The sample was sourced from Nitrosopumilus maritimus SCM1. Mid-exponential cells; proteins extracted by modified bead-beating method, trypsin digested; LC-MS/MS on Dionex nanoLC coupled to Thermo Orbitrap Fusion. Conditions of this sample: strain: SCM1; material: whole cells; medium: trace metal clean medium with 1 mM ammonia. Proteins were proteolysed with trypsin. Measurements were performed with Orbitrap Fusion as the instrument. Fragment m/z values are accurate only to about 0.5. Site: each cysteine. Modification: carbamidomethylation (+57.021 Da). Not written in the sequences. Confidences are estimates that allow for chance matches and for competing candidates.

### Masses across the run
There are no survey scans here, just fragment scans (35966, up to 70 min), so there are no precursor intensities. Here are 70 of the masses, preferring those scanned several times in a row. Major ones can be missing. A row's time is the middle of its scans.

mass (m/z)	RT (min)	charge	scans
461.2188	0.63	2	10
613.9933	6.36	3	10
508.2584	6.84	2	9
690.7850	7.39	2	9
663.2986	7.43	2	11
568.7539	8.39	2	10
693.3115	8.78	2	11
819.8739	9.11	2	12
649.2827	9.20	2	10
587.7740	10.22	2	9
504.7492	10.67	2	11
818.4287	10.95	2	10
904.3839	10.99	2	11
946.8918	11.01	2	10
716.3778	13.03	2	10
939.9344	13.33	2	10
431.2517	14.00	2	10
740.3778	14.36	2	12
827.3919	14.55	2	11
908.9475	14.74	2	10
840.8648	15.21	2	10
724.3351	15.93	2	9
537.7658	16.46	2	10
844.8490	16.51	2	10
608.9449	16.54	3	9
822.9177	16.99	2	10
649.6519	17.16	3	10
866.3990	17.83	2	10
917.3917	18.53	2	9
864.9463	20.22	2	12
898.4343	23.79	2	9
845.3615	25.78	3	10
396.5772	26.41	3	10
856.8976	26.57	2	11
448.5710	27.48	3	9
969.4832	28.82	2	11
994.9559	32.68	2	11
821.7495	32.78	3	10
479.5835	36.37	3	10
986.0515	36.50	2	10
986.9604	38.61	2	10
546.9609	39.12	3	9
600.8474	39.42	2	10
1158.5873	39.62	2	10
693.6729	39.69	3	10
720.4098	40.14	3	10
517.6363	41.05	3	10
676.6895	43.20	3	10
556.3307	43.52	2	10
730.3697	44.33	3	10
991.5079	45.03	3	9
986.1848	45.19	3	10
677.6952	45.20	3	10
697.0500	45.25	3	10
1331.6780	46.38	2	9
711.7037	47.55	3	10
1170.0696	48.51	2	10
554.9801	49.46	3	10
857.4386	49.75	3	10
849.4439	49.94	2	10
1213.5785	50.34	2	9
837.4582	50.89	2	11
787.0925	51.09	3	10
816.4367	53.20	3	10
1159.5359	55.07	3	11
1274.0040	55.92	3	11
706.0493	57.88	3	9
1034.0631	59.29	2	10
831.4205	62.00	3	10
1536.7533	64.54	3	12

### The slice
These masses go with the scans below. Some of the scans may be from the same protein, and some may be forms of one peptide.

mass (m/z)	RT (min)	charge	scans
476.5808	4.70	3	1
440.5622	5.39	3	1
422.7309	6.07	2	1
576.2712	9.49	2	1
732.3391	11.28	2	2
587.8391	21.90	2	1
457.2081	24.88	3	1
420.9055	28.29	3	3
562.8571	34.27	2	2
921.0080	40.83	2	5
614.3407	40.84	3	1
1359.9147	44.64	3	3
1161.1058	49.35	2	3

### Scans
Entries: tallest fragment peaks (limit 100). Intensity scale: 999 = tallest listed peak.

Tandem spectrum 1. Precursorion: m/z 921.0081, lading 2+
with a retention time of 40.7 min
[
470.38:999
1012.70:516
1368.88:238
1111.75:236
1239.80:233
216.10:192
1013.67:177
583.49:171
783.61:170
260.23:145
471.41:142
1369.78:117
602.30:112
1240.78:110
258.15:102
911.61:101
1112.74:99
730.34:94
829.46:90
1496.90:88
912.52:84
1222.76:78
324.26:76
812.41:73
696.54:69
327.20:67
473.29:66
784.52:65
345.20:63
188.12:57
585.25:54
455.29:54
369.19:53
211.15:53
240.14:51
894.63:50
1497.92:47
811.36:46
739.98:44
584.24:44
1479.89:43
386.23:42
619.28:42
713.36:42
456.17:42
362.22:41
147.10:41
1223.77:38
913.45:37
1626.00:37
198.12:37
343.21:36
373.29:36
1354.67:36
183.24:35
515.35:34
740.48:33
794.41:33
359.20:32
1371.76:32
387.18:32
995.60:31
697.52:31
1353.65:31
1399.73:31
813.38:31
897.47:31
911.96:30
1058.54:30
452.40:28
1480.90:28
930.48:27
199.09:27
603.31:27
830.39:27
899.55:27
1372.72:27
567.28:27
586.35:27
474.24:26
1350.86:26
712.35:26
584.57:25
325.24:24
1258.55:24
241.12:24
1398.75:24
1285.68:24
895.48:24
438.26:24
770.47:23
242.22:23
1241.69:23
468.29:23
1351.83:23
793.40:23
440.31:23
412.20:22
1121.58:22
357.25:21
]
Identified fragments: 147.10 (y1), 188.12 (a2), 198.12 (b2-H2O), 216.10 (b2), 260.23 (y2), 327.20 (b3-H2O), 345.20 (b3), 373.29 (y3), 452.40 (y4-H2O), 455.29 (b4-H2O), 470.38 (y4), 471.41 (y4 iso1), 473.29 (b4), 474.24 (b4 iso1), 583.49 (y5), 584.24 (b5-H2O), 585.25 (b5-NH3), 586.35 (b5-NH3 iso1), 602.30 (b5), 603.31 (b5 iso1), 696.54 (y6), 697.52 (y6 iso1), 712.35 (b6-H2O), 713.36 (b6-NH3), 730.34 (b6), 783.61 (y7), 784.52 (y7 iso1), 811.36 (b7-H2O), 812.41 (b7-NH3), 813.38 (b7-NH3 iso1), 829.46 (b7), 830.39 (b7 iso1), 894.63 (y8-NH3), 895.48 (y8-NH3 iso1), 911.61 (y8), 930.48 (b8), 1012.70 (y9), 1013.67 (y9 iso1), 1058.54 (b9), 1111.75 (y10), 1112.74 (y10 iso1), 1222.76 (y11-NH3), 1223.77 (y11-NH3 iso1), 1239.80 (y11), 1240.78 (y11 iso1), 1258.55 (b11), 1350.86 (y12-H2O), 1353.65 (b12-H2O), 1354.67 (b12-NH3), 1368.88 (y12), 1369.78 (y12 iso1), 1371.76 (b12), 1372.72 (b12 iso1), 1479.89 (y13-NH3), 1480.90 (y13-NH3 iso1), 1496.90 (y13), 1497.92 (y13 iso1), 1626.00 (y14)
Suggested sequence: NTEQEQVTQSLLPILK (0.99)

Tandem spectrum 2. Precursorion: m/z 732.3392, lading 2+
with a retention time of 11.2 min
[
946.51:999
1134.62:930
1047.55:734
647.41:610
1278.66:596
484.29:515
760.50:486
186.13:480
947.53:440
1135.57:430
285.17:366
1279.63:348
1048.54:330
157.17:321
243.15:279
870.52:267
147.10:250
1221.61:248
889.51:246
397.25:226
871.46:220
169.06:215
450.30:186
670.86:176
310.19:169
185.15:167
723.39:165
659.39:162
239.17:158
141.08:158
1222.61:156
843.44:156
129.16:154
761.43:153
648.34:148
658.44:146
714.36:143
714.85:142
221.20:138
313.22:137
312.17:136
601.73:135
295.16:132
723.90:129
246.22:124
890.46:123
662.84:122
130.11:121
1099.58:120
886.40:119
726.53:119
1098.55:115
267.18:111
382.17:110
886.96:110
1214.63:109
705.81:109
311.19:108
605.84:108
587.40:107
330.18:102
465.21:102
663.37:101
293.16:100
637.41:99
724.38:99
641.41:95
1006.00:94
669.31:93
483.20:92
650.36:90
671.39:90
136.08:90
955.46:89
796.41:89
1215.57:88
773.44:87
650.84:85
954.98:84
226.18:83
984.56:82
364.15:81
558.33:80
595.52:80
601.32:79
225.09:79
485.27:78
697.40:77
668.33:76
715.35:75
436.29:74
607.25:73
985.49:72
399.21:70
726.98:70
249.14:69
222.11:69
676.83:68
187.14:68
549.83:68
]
Identified fragments: 129.16 (y1-H2O), 136.08 (immonium Y), 147.10 (y1), 169.06 (b2-NH3), 186.13 (b2), 225.09 (b3-H2O), 226.18 (b3-NH3), 243.15 (b3), 293.16 (y2-NH3), 310.19 (y2), 312.17 (b4-H2O), 313.22 (b4-NH3), 330.18 (b4), 397.25 (y3), 399.21 (b5-H2O), 436.29 (y7-H2O++), 484.29 (y4), 485.27 (y4 iso1), 647.41 (y5), 648.34 (y5 iso1), 723.39 (precursor-H2O++), 760.50 (y6), 761.43 (y6 iso1), 889.51 (y7), 890.46 (y7 iso1), 946.51 (y8), 947.53 (y8 iso1), 1047.55 (y9), 1048.54 (y9 iso1), 1134.62 (y10), 1135.57 (y10 iso1), 1221.61 (y11), 1222.61 (y11 iso1), 1278.66 (y12), 1279.63 (y12 iso1)
Suggested sequence: ANGSSTGEIYSSYK (0.99)

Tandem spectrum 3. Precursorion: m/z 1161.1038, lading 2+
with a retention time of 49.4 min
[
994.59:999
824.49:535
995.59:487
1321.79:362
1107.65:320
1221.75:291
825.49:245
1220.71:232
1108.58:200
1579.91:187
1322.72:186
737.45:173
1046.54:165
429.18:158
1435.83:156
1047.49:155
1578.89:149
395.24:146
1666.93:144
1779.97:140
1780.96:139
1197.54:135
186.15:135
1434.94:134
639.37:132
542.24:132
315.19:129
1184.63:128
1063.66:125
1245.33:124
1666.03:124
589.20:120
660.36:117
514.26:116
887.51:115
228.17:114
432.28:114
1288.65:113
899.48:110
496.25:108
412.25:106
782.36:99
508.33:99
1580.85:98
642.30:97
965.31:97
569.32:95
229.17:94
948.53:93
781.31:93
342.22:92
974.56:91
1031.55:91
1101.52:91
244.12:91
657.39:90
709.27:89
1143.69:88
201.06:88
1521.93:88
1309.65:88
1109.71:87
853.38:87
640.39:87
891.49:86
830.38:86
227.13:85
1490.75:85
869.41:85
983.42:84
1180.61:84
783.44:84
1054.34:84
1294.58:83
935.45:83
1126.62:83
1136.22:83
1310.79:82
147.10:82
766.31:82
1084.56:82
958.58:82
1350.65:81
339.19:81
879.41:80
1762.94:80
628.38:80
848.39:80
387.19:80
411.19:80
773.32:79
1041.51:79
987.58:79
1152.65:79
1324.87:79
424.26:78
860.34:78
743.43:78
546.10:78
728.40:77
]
Identified fragments: 147.10 (y1), 186.15 (b2), 315.19 (b3), 395.24 (y3), 411.19 (b4-H2O), 412.25 (b4-NH3), 429.18 (b4), 508.33 (y4), 514.26 (a5), 542.24 (b5), 628.38 (a6), 639.37 (b6-NH3), 737.45 (y6), 743.43 (b7), 782.36 (b8-H2O), 824.49 (y7), 825.49 (y7 iso1), 869.41 (b9-H2O), 887.51 (b9), 983.42 (b10-NH3), 994.59 (y9), 995.59 (y9 iso1), 1084.56 (b11-NH3), 1101.52 (b11), 1107.65 (y10), 1108.58 (y10 iso1), 1197.54 (b12-NH3), 1220.71 (y11), 1309.65 (b13-H2O), 1310.79 (b13-H2O iso1), 1321.79 (y12), 1322.72 (y12 iso1), 1434.94 (y13), 1521.93 (y14), 1578.89 (y15), 1666.03 (y16), 1666.93 (y16 iso1), 1762.94 (y17-NH3), 1779.97 (y17), 1780.96 (y17 iso1)
Suggested sequence: ANENLNSGSLTLIGISNDLTFK (0.99)

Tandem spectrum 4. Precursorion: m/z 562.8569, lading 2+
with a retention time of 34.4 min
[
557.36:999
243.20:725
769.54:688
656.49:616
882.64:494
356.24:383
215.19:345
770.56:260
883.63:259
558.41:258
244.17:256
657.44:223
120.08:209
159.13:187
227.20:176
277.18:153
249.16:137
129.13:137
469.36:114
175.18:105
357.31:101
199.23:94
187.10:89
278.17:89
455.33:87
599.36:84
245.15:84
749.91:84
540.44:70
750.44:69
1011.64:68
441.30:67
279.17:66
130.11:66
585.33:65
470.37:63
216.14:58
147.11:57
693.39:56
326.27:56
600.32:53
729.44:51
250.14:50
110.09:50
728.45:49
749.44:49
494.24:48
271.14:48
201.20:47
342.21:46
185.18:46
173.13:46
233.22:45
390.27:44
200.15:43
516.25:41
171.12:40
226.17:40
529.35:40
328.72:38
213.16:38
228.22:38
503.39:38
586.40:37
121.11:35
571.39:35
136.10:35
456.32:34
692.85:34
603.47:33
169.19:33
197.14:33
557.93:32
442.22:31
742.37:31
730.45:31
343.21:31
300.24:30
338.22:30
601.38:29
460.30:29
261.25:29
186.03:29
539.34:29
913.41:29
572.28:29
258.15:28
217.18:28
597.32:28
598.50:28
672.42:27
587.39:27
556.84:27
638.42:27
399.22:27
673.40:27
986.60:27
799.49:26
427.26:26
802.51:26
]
Identified fragments: 175.18 (y1), 215.19 (a2), 243.20 (b2), 338.22 (b3-H2O), 356.24 (b3), 357.31 (b3 iso1), 460.30 (y4), 469.36 (b4), 539.34 (y5-H2O), 557.36 (y5), 638.42 (y6-H2O), 656.49 (y6), 657.44 (y6 iso1), 769.54 (y7), 770.56 (y7 iso1), 882.64 (y8), 883.63 (y8 iso1), 1011.64 (y9)
Suggested sequence: LEIIVPSVVR (0.99)

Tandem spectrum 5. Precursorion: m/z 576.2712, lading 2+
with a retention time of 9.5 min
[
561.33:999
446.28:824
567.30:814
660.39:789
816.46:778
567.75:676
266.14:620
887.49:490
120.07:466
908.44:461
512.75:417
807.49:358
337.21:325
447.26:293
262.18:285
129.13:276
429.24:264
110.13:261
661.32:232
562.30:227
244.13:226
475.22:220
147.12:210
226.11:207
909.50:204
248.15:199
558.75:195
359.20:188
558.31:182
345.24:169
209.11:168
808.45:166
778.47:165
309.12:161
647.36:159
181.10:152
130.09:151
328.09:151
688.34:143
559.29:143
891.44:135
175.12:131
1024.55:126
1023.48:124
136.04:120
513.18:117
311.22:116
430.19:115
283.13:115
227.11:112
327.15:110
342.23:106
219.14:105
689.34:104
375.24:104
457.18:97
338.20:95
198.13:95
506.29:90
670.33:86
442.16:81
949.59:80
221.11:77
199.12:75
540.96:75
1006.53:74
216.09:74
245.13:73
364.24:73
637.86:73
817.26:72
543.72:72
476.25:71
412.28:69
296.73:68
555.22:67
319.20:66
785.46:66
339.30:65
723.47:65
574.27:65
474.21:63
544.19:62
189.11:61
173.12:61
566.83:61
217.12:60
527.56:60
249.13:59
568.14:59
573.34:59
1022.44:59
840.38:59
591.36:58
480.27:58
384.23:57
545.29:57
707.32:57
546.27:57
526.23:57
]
Identified fragments: 120.07 (immonium F), 175.12 (y1), 216.09 (a2), 226.11 (b2-H2O), 244.13 (b2), 262.18 (y2), 327.15 (b3-H2O), 328.09 (b3-NH3), 342.23 (y3-NH3), 345.24 (b3), 359.20 (y3), 429.24 (y4-NH3), 446.28 (y4), 447.26 (y4 iso1), 474.21 (b4-H2O), 475.22 (b4-NH3), 476.25 (b4-NH3 iso1), 544.19 (y5-NH3), 561.33 (y5), 562.30 (y5 iso1), 567.30 (precursor-H2O++), 573.34 (b5-H2O), 574.27 (b5-NH3), 591.36 (b5), 660.39 (y6), 661.32 (y6 iso1), 688.34 (b6-H2O), 807.49 (y7), 808.45 (y7 iso1), 891.44 (y8-NH3), 908.44 (y8), 909.50 (y8 iso1), 1006.53 (y9-NH3), 1023.48 (y9)
Suggested sequence: QDTFVDSPSR (0.99)

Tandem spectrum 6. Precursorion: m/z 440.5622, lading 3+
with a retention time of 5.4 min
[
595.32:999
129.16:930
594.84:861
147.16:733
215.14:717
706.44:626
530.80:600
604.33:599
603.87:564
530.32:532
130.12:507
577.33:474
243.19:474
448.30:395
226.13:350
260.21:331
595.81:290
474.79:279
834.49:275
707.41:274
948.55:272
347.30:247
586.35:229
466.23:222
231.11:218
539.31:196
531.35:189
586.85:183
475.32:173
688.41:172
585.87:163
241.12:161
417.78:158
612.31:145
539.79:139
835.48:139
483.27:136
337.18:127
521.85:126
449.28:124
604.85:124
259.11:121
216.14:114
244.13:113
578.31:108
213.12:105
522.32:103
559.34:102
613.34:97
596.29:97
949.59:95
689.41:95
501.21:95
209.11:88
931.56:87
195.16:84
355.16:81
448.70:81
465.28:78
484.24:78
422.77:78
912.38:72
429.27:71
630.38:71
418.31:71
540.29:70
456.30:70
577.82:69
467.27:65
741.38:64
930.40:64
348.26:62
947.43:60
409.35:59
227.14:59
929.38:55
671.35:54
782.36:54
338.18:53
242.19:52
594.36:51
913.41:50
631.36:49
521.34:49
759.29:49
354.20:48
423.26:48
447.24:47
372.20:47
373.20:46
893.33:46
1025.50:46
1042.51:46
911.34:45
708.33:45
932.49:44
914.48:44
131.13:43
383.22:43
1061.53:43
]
Identified fragments: 129.16 (y1-H2O), 147.16 (y1), 215.14 (a2), 243.19 (b2), 260.21 (y2), 347.30 (y3), 417.78 (y7++), 448.30 (y4), 474.79 (y8++), 521.85 (b9-H2O++), 530.80 (b9++), 539.31 (y9++), 559.34 (y5-H2O), 577.33 (y5), 603.87 (y10++), 688.41 (y6-H2O), 689.41 (y6-H2O iso1), 706.44 (y6), 707.41 (y6 iso1), 834.49 (y7), 835.48 (y7 iso1), 931.56 (y8-NH3), 932.49 (y8-NH3 iso1), 948.55 (y8), 949.59 (y8 iso1), 1042.51 (b9-H2O)
Suggested sequence: IEENKEETSLK (0.99)

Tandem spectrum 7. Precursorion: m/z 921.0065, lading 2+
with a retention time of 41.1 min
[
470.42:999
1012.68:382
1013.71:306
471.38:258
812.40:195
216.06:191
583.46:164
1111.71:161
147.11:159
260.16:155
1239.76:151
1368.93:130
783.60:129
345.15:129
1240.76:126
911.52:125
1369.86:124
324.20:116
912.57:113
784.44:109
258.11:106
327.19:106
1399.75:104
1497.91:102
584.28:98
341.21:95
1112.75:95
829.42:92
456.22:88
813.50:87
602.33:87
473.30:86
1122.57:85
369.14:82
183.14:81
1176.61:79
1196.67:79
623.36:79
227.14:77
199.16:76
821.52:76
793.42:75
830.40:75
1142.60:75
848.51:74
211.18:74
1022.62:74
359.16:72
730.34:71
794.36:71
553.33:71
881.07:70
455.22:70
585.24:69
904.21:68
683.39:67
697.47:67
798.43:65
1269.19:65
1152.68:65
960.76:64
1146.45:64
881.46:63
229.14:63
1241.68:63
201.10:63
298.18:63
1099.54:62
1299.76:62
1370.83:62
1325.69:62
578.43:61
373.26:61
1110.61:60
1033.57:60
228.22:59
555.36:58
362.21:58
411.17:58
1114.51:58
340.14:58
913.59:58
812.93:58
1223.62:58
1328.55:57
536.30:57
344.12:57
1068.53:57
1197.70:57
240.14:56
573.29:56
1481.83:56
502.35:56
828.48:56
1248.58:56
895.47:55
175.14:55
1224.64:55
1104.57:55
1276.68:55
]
The same precursor as scan 1 and at about the same time. Recurring here: scan 1's y4, y5, y7, y8, y9, y10, y11 and y12.
Identified fragments: 147.11 (y1), 199.16 (b2-NH3), 216.06 (b2), 260.16 (y2), 327.19 (b3-H2O), 345.15 (b3), 373.26 (y3), 455.22 (b4-H2O), 456.22 (b4-NH3), 470.42 (y4), 471.38 (y4 iso1), 473.30 (b4), 583.46 (y5), 602.33 (b5), 730.34 (b6), 783.60 (y7), 812.40 (b7-NH3), 829.42 (b7), 911.52 (y8), 1012.68 (y9), 1013.71 (y9 iso1), 1111.71 (y10), 1112.75 (y10 iso1), 1239.76 (y11), 1240.76 (y11 iso1), 1368.93 (y12), 1369.86 (y12 iso1)
Suggested sequence: NTEQEQVTQSLLPILK (0.99)

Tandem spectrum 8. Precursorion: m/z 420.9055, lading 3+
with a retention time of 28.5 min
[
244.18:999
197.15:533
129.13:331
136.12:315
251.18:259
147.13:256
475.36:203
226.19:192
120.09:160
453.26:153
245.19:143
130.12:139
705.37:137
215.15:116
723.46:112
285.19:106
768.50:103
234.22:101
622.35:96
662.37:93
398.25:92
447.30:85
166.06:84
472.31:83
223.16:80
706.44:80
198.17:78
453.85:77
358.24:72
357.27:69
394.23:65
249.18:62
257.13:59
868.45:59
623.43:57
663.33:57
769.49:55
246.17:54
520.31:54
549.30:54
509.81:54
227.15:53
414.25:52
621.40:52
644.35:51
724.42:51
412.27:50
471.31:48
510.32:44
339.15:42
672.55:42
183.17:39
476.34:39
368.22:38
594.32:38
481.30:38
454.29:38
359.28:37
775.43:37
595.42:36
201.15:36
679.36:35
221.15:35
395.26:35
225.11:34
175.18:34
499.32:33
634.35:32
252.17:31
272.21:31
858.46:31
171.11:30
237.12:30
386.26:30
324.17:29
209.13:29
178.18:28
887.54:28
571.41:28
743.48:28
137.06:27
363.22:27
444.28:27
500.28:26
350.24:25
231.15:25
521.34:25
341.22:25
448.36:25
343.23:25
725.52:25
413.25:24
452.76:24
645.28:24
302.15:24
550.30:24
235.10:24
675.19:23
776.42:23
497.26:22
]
Identified fragments: 120.09 (immonium F), 129.13 (y1-H2O), 136.12 (immonium Y), 147.13 (y1), 215.15 (a2), 226.19 (y2-H2O), 244.18 (y2), 357.27 (y3), 475.36 (b4-H2O), 476.34 (b4-H2O iso1), 520.31 (y4), 521.34 (y4 iso1), 621.40 (y5), 622.35 (b5-H2O), 723.46 (b6-H2O), 724.42 (b6-H2O iso1), 768.50 (y6), 769.49 (y6 iso1)
Suggested sequence: EILHFTYIPK (0.99)

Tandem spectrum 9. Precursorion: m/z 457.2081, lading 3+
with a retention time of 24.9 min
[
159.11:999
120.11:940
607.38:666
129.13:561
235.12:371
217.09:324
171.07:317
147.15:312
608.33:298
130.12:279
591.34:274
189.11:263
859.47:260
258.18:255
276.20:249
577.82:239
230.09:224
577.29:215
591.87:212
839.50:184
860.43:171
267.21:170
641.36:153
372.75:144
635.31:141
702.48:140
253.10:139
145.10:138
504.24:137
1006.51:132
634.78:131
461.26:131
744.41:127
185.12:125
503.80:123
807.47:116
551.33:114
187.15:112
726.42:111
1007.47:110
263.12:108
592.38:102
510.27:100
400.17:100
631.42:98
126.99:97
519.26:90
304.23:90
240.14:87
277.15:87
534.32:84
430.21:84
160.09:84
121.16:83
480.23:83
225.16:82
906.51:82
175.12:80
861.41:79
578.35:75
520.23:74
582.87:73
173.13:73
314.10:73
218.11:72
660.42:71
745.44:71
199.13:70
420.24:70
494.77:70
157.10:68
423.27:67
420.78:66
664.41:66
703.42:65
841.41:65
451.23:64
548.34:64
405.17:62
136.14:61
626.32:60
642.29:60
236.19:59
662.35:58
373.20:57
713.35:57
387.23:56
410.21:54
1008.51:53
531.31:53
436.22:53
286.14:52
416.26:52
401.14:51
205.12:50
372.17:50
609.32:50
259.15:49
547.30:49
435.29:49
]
Identified fragments: 120.11 (immonium F), 129.13 (y1-H2O), 147.15 (y1), 189.11 (a2), 199.13 (b2-H2O), 217.09 (b2), 258.18 (y2-H2O), 276.20 (y2), 304.23 (y5++), 372.75 (y6++), 423.27 (y3), 430.21 (y7++), 503.80 (y8++), 510.27 (y4), 577.29 (y9++), 607.38 (y5), 608.33 (y5 iso1), 626.32 (b5), 634.78 (y10++), 726.42 (y6-H2O), 744.41 (y6), 745.44 (y6 iso1), 841.41 (y7-H2O), 859.47 (y7), 1006.51 (y8)
Suggested sequence: TDFFDHPSFEK (0.99)

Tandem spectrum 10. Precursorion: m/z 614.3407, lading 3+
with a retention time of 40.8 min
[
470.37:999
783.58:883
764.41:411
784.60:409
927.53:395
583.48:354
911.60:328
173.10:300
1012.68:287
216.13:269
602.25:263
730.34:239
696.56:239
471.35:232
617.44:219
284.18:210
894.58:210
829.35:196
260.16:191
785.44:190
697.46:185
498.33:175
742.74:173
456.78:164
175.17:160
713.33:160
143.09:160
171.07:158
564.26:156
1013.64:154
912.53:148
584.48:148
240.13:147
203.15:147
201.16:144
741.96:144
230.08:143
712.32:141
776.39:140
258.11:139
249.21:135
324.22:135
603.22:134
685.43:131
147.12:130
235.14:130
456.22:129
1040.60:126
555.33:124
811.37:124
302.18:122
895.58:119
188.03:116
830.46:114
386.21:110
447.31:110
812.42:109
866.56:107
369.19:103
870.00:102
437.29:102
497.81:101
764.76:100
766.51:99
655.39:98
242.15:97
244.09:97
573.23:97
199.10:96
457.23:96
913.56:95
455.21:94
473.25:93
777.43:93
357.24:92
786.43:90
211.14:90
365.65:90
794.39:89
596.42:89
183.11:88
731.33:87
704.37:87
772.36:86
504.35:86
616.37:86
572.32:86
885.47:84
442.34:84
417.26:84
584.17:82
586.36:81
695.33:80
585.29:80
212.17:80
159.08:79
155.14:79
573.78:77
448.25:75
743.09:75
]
Same neutral mass as scan 1, at another charge and at about the same time. Shared peaks include scan 1's y1, y2, y4, y5, y6, y7, y8 and y9.
Identified fragments: 147.12 (y1), 173.10 (b3++), 199.10 (b2-NH3), 216.13 (b2), 260.16 (y2), 455.21 (b4-H2O), 456.22 (b4-NH3 or y8++), 470.37 (y4), 471.35 (y4 iso1), 473.25 (b4), 583.48 (y5), 602.25 (b5), 603.22 (b5 iso1), 696.56 (y6), 712.32 (b6-H2O), 713.33 (b6-NH3), 730.34 (b6), 731.33 (b6 iso1), 766.51 (y7-NH3), 783.58 (y7), 784.60 (y7 iso1), 811.37 (b7-H2O), 829.35 (b7), 830.46 (b7 iso1), 911.60 (y8), 912.53 (y8 iso1), 1012.68 (y9), 1013.64 (y9 iso1)
Suggested sequence: NTEQEQVTQSLLPILK (0.99)

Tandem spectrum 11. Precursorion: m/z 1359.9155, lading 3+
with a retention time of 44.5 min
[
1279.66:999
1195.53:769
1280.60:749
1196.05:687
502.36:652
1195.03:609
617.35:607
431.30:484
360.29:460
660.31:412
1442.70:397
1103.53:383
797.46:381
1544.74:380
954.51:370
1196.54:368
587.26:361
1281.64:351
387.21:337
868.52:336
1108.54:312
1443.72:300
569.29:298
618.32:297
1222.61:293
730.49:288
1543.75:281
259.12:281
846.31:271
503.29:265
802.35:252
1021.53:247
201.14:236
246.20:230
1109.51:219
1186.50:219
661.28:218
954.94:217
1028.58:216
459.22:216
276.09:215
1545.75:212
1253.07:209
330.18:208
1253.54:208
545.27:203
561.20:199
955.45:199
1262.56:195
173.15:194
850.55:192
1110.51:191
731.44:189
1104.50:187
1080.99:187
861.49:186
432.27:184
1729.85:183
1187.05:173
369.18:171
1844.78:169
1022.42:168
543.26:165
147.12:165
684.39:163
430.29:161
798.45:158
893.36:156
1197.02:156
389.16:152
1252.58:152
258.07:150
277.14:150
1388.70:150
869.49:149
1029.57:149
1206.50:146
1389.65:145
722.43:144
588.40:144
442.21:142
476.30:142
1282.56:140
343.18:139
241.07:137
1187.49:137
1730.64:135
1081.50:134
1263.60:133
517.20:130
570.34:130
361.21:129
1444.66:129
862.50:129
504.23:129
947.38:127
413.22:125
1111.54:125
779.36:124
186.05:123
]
Identified fragments: 147.12 (y1), 173.15 (a2), 201.14 (b2), 246.20 (y2), 330.18 (b3), 360.29 (y3), 361.21 (y3 iso1), 431.30 (y4), 432.27 (y4 iso1), 459.22 (b4), 502.36 (y5), 503.29 (y5 iso1), 569.29 (b5-H2O), 587.26 (b5), 588.40 (b5 iso1), 617.35 (y6), 618.32 (y6 iso1), 684.39 (b6), 730.49 (y7), 797.46 (b7), 798.45 (b7 iso1), 850.55 (b8-H2O), 861.49 (y8), 862.50 (y8 iso1), 868.52 (b8), 869.49 (b8 iso1), 1021.53 (y9), 1022.42 (y9 iso1), 1028.58 (b9), 1029.57 (b9 iso1), 1080.99 (y20++), 1108.54 (y10), 1109.51 (y10 iso1), 1195.03 (y22++), 1222.61 (y11), 1252.58 (y23++), 1262.56 (y12-NH3), 1263.60 (y12-NH3 iso1), 1279.66 (y12), 1280.60 (y12 iso1), 1388.70 (b12), 1389.65 (b12 iso1), 1442.70 (y13), 1443.72 (y13 iso1), 1543.75 (y14), 1729.85 (y16), 1844.78 (y17)
Suggested sequence: TVEEQPIACTMQWDPMCGVDGETYGNSCMLDAANVK (0.99)

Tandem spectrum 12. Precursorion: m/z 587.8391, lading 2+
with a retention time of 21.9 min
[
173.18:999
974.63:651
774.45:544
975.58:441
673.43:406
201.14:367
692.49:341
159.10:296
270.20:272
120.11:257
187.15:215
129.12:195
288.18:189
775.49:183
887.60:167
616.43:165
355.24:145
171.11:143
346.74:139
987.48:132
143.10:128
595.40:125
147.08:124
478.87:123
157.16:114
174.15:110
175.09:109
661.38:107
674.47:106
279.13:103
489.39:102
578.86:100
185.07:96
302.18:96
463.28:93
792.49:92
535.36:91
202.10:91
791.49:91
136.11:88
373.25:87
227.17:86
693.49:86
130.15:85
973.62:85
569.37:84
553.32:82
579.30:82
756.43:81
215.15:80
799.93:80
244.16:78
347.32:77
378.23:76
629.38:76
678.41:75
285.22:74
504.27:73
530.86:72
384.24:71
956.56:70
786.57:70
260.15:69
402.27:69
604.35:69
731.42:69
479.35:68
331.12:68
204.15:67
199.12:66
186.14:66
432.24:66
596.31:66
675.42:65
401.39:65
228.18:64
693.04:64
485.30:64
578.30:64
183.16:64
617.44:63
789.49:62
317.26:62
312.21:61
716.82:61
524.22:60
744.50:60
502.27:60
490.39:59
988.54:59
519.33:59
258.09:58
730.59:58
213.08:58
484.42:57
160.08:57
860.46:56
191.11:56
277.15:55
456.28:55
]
Identified fragments: 129.12 (y1-H2O), 147.08 (y1), 173.18 (a2), 183.16 (b2-H2O), 187.15 (y2-NH3), 201.14 (b2), 204.15 (y2), 260.15 (a3), 270.20 (b3-H2O), 288.18 (b3), 317.26 (y3), 373.25 (a4), 484.42 (b5-H2O), 519.33 (y5), 578.86 (precursor-H2O++), 616.43 (y6), 617.44 (y6 iso1), 673.43 (y7), 674.47 (y7 iso1), 756.43 (y8-H2O), 774.45 (y8), 775.49 (y8 iso1), 887.60 (y9), 956.56 (y10-H2O), 974.63 (y10), 975.58 (y10 iso1)
Suggested sequence: SISLTGPTTLGK (0.99)

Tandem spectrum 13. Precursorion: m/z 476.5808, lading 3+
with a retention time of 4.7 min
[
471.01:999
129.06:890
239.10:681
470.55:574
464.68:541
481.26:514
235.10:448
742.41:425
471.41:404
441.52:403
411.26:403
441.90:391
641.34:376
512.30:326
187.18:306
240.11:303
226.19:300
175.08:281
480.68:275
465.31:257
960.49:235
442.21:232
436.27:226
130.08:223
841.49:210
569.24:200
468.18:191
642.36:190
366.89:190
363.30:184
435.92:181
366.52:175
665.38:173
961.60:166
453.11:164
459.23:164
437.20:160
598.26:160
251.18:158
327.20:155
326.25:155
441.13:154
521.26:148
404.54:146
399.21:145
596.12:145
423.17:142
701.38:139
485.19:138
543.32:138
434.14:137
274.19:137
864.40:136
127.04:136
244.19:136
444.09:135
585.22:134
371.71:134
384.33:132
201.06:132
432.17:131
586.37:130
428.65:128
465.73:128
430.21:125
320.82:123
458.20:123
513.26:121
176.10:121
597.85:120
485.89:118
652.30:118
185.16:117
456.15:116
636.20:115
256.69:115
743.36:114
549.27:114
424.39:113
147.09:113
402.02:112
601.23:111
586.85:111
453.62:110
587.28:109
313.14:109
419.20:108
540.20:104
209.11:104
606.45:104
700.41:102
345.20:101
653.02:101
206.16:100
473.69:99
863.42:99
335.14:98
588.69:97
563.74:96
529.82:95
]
Identified fragments: 175.08 (y1), 239.10 (b2-H2O), 274.19 (y2), 371.71 (y6++), 411.26 (y3), 441.13 (b4-H2O), 442.21 (b4-NH3), 459.23 (b4), 470.55 (precursor-H2O+++), 512.30 (y4), 513.26 (y4 iso1), 641.34 (y5), 642.36 (y5 iso1), 742.41 (y6), 743.36 (y6 iso1), 841.49 (y7)
Suggested sequence: QQSDKVTETHVR (0.99)

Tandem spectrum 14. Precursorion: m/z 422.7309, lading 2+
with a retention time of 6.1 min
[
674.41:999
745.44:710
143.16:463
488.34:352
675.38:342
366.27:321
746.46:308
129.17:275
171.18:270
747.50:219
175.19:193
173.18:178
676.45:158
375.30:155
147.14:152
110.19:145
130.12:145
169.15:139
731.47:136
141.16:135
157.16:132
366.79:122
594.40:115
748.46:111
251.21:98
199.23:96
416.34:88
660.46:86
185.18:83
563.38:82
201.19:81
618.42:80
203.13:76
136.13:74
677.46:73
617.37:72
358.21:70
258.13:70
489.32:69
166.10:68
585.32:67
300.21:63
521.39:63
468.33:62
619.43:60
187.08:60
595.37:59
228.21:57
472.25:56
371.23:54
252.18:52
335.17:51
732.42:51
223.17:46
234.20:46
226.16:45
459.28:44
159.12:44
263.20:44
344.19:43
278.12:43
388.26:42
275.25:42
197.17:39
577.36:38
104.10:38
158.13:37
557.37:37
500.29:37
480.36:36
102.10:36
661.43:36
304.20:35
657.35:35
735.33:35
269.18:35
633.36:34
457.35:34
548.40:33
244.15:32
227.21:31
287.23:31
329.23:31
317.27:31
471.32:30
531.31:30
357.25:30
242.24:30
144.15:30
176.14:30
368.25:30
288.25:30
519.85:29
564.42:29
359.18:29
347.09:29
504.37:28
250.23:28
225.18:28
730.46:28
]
Identified fragments: 143.16 (a2), 157.16 (y1-H2O), 171.18 (b2), 175.19 (y1), 228.21 (b3), 287.23 (y2-NH3), 304.20 (y2), 358.21 (y3-NH3), 375.30 (y3), 471.32 (y4-NH3), 488.34 (y4), 489.32 (y4 iso1), 617.37 (y5), 657.35 (y6-NH3), 674.41 (y6), 675.38 (y6 iso1), 745.44 (y7), 746.46 (y7 iso1)
Suggested sequence: VAGELAER (0.99)

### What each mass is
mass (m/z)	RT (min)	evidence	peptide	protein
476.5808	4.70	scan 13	QQSDKVTETHVR	ORC1-type DNA replication protein (A9A4Z2)
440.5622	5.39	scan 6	IEENKEETSLK	ORC1-type DNA replication protein (A9A4Z2)
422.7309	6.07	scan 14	VAGELAER	ORC1-type DNA replication protein (A9A4Z2)
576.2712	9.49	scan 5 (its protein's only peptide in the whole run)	QDTFVDSPSR	Pyrimidine dimer DNA glycosylase (A9A2F4) (rests on one peptide)
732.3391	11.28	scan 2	ANGSSTGEIYSSYK	ORC1-type DNA replication protein (A9A4Z2)
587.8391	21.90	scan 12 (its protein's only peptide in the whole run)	SISLTGPTTLGK	non-specific serine/threonine protein kinase (A9A3X9) (rests on one peptide)
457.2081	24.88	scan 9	TDFFDHPSFEK	Short-chain dehydrogenase/reductase SDR (A9A535)
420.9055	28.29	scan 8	EILHFTYIPK	ORC1-type DNA replication protein (A9A4Z2)
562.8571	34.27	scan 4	LEIIVPSVVR	Short-chain dehydrogenase/reductase SDR (A9A535)
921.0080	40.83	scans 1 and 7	NTEQEQVTQSLLPILK	ORC1-type DNA replication protein (A9A4Z2)
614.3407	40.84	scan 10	NTEQEQVTQSLLPILK	ORC1-type DNA replication protein (A9A4Z2)
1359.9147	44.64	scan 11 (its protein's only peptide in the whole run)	TVEEQPIACTMQWDPMCGVDGETYGNSCMLDAANVK	Protease inhibitor Kazal-type (A9A1G7) (rests on one peptide)
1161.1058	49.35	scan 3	ANENLNSGSLTLIGISNDLTFK	ORC1-type DNA replication protein (A9A4Z2)

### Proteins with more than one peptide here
- Scans 1, 2, 3, 6, 7, 8, 10, 13 and 14: 7 peptides of ORC1-type DNA replication protein (Nmar_0001, A9A4Z2). These scans cover residues 23-32, 38-53, 176-197, 268-287, 293-303 and 319-332 of its 400 residues.
- Scans 4 and 9: 2 peptides of Short-chain dehydrogenase/reductase SDR (Nmar_0044, A9A535). These scans cover residues 189-199 and 226-235 of its 264 residues.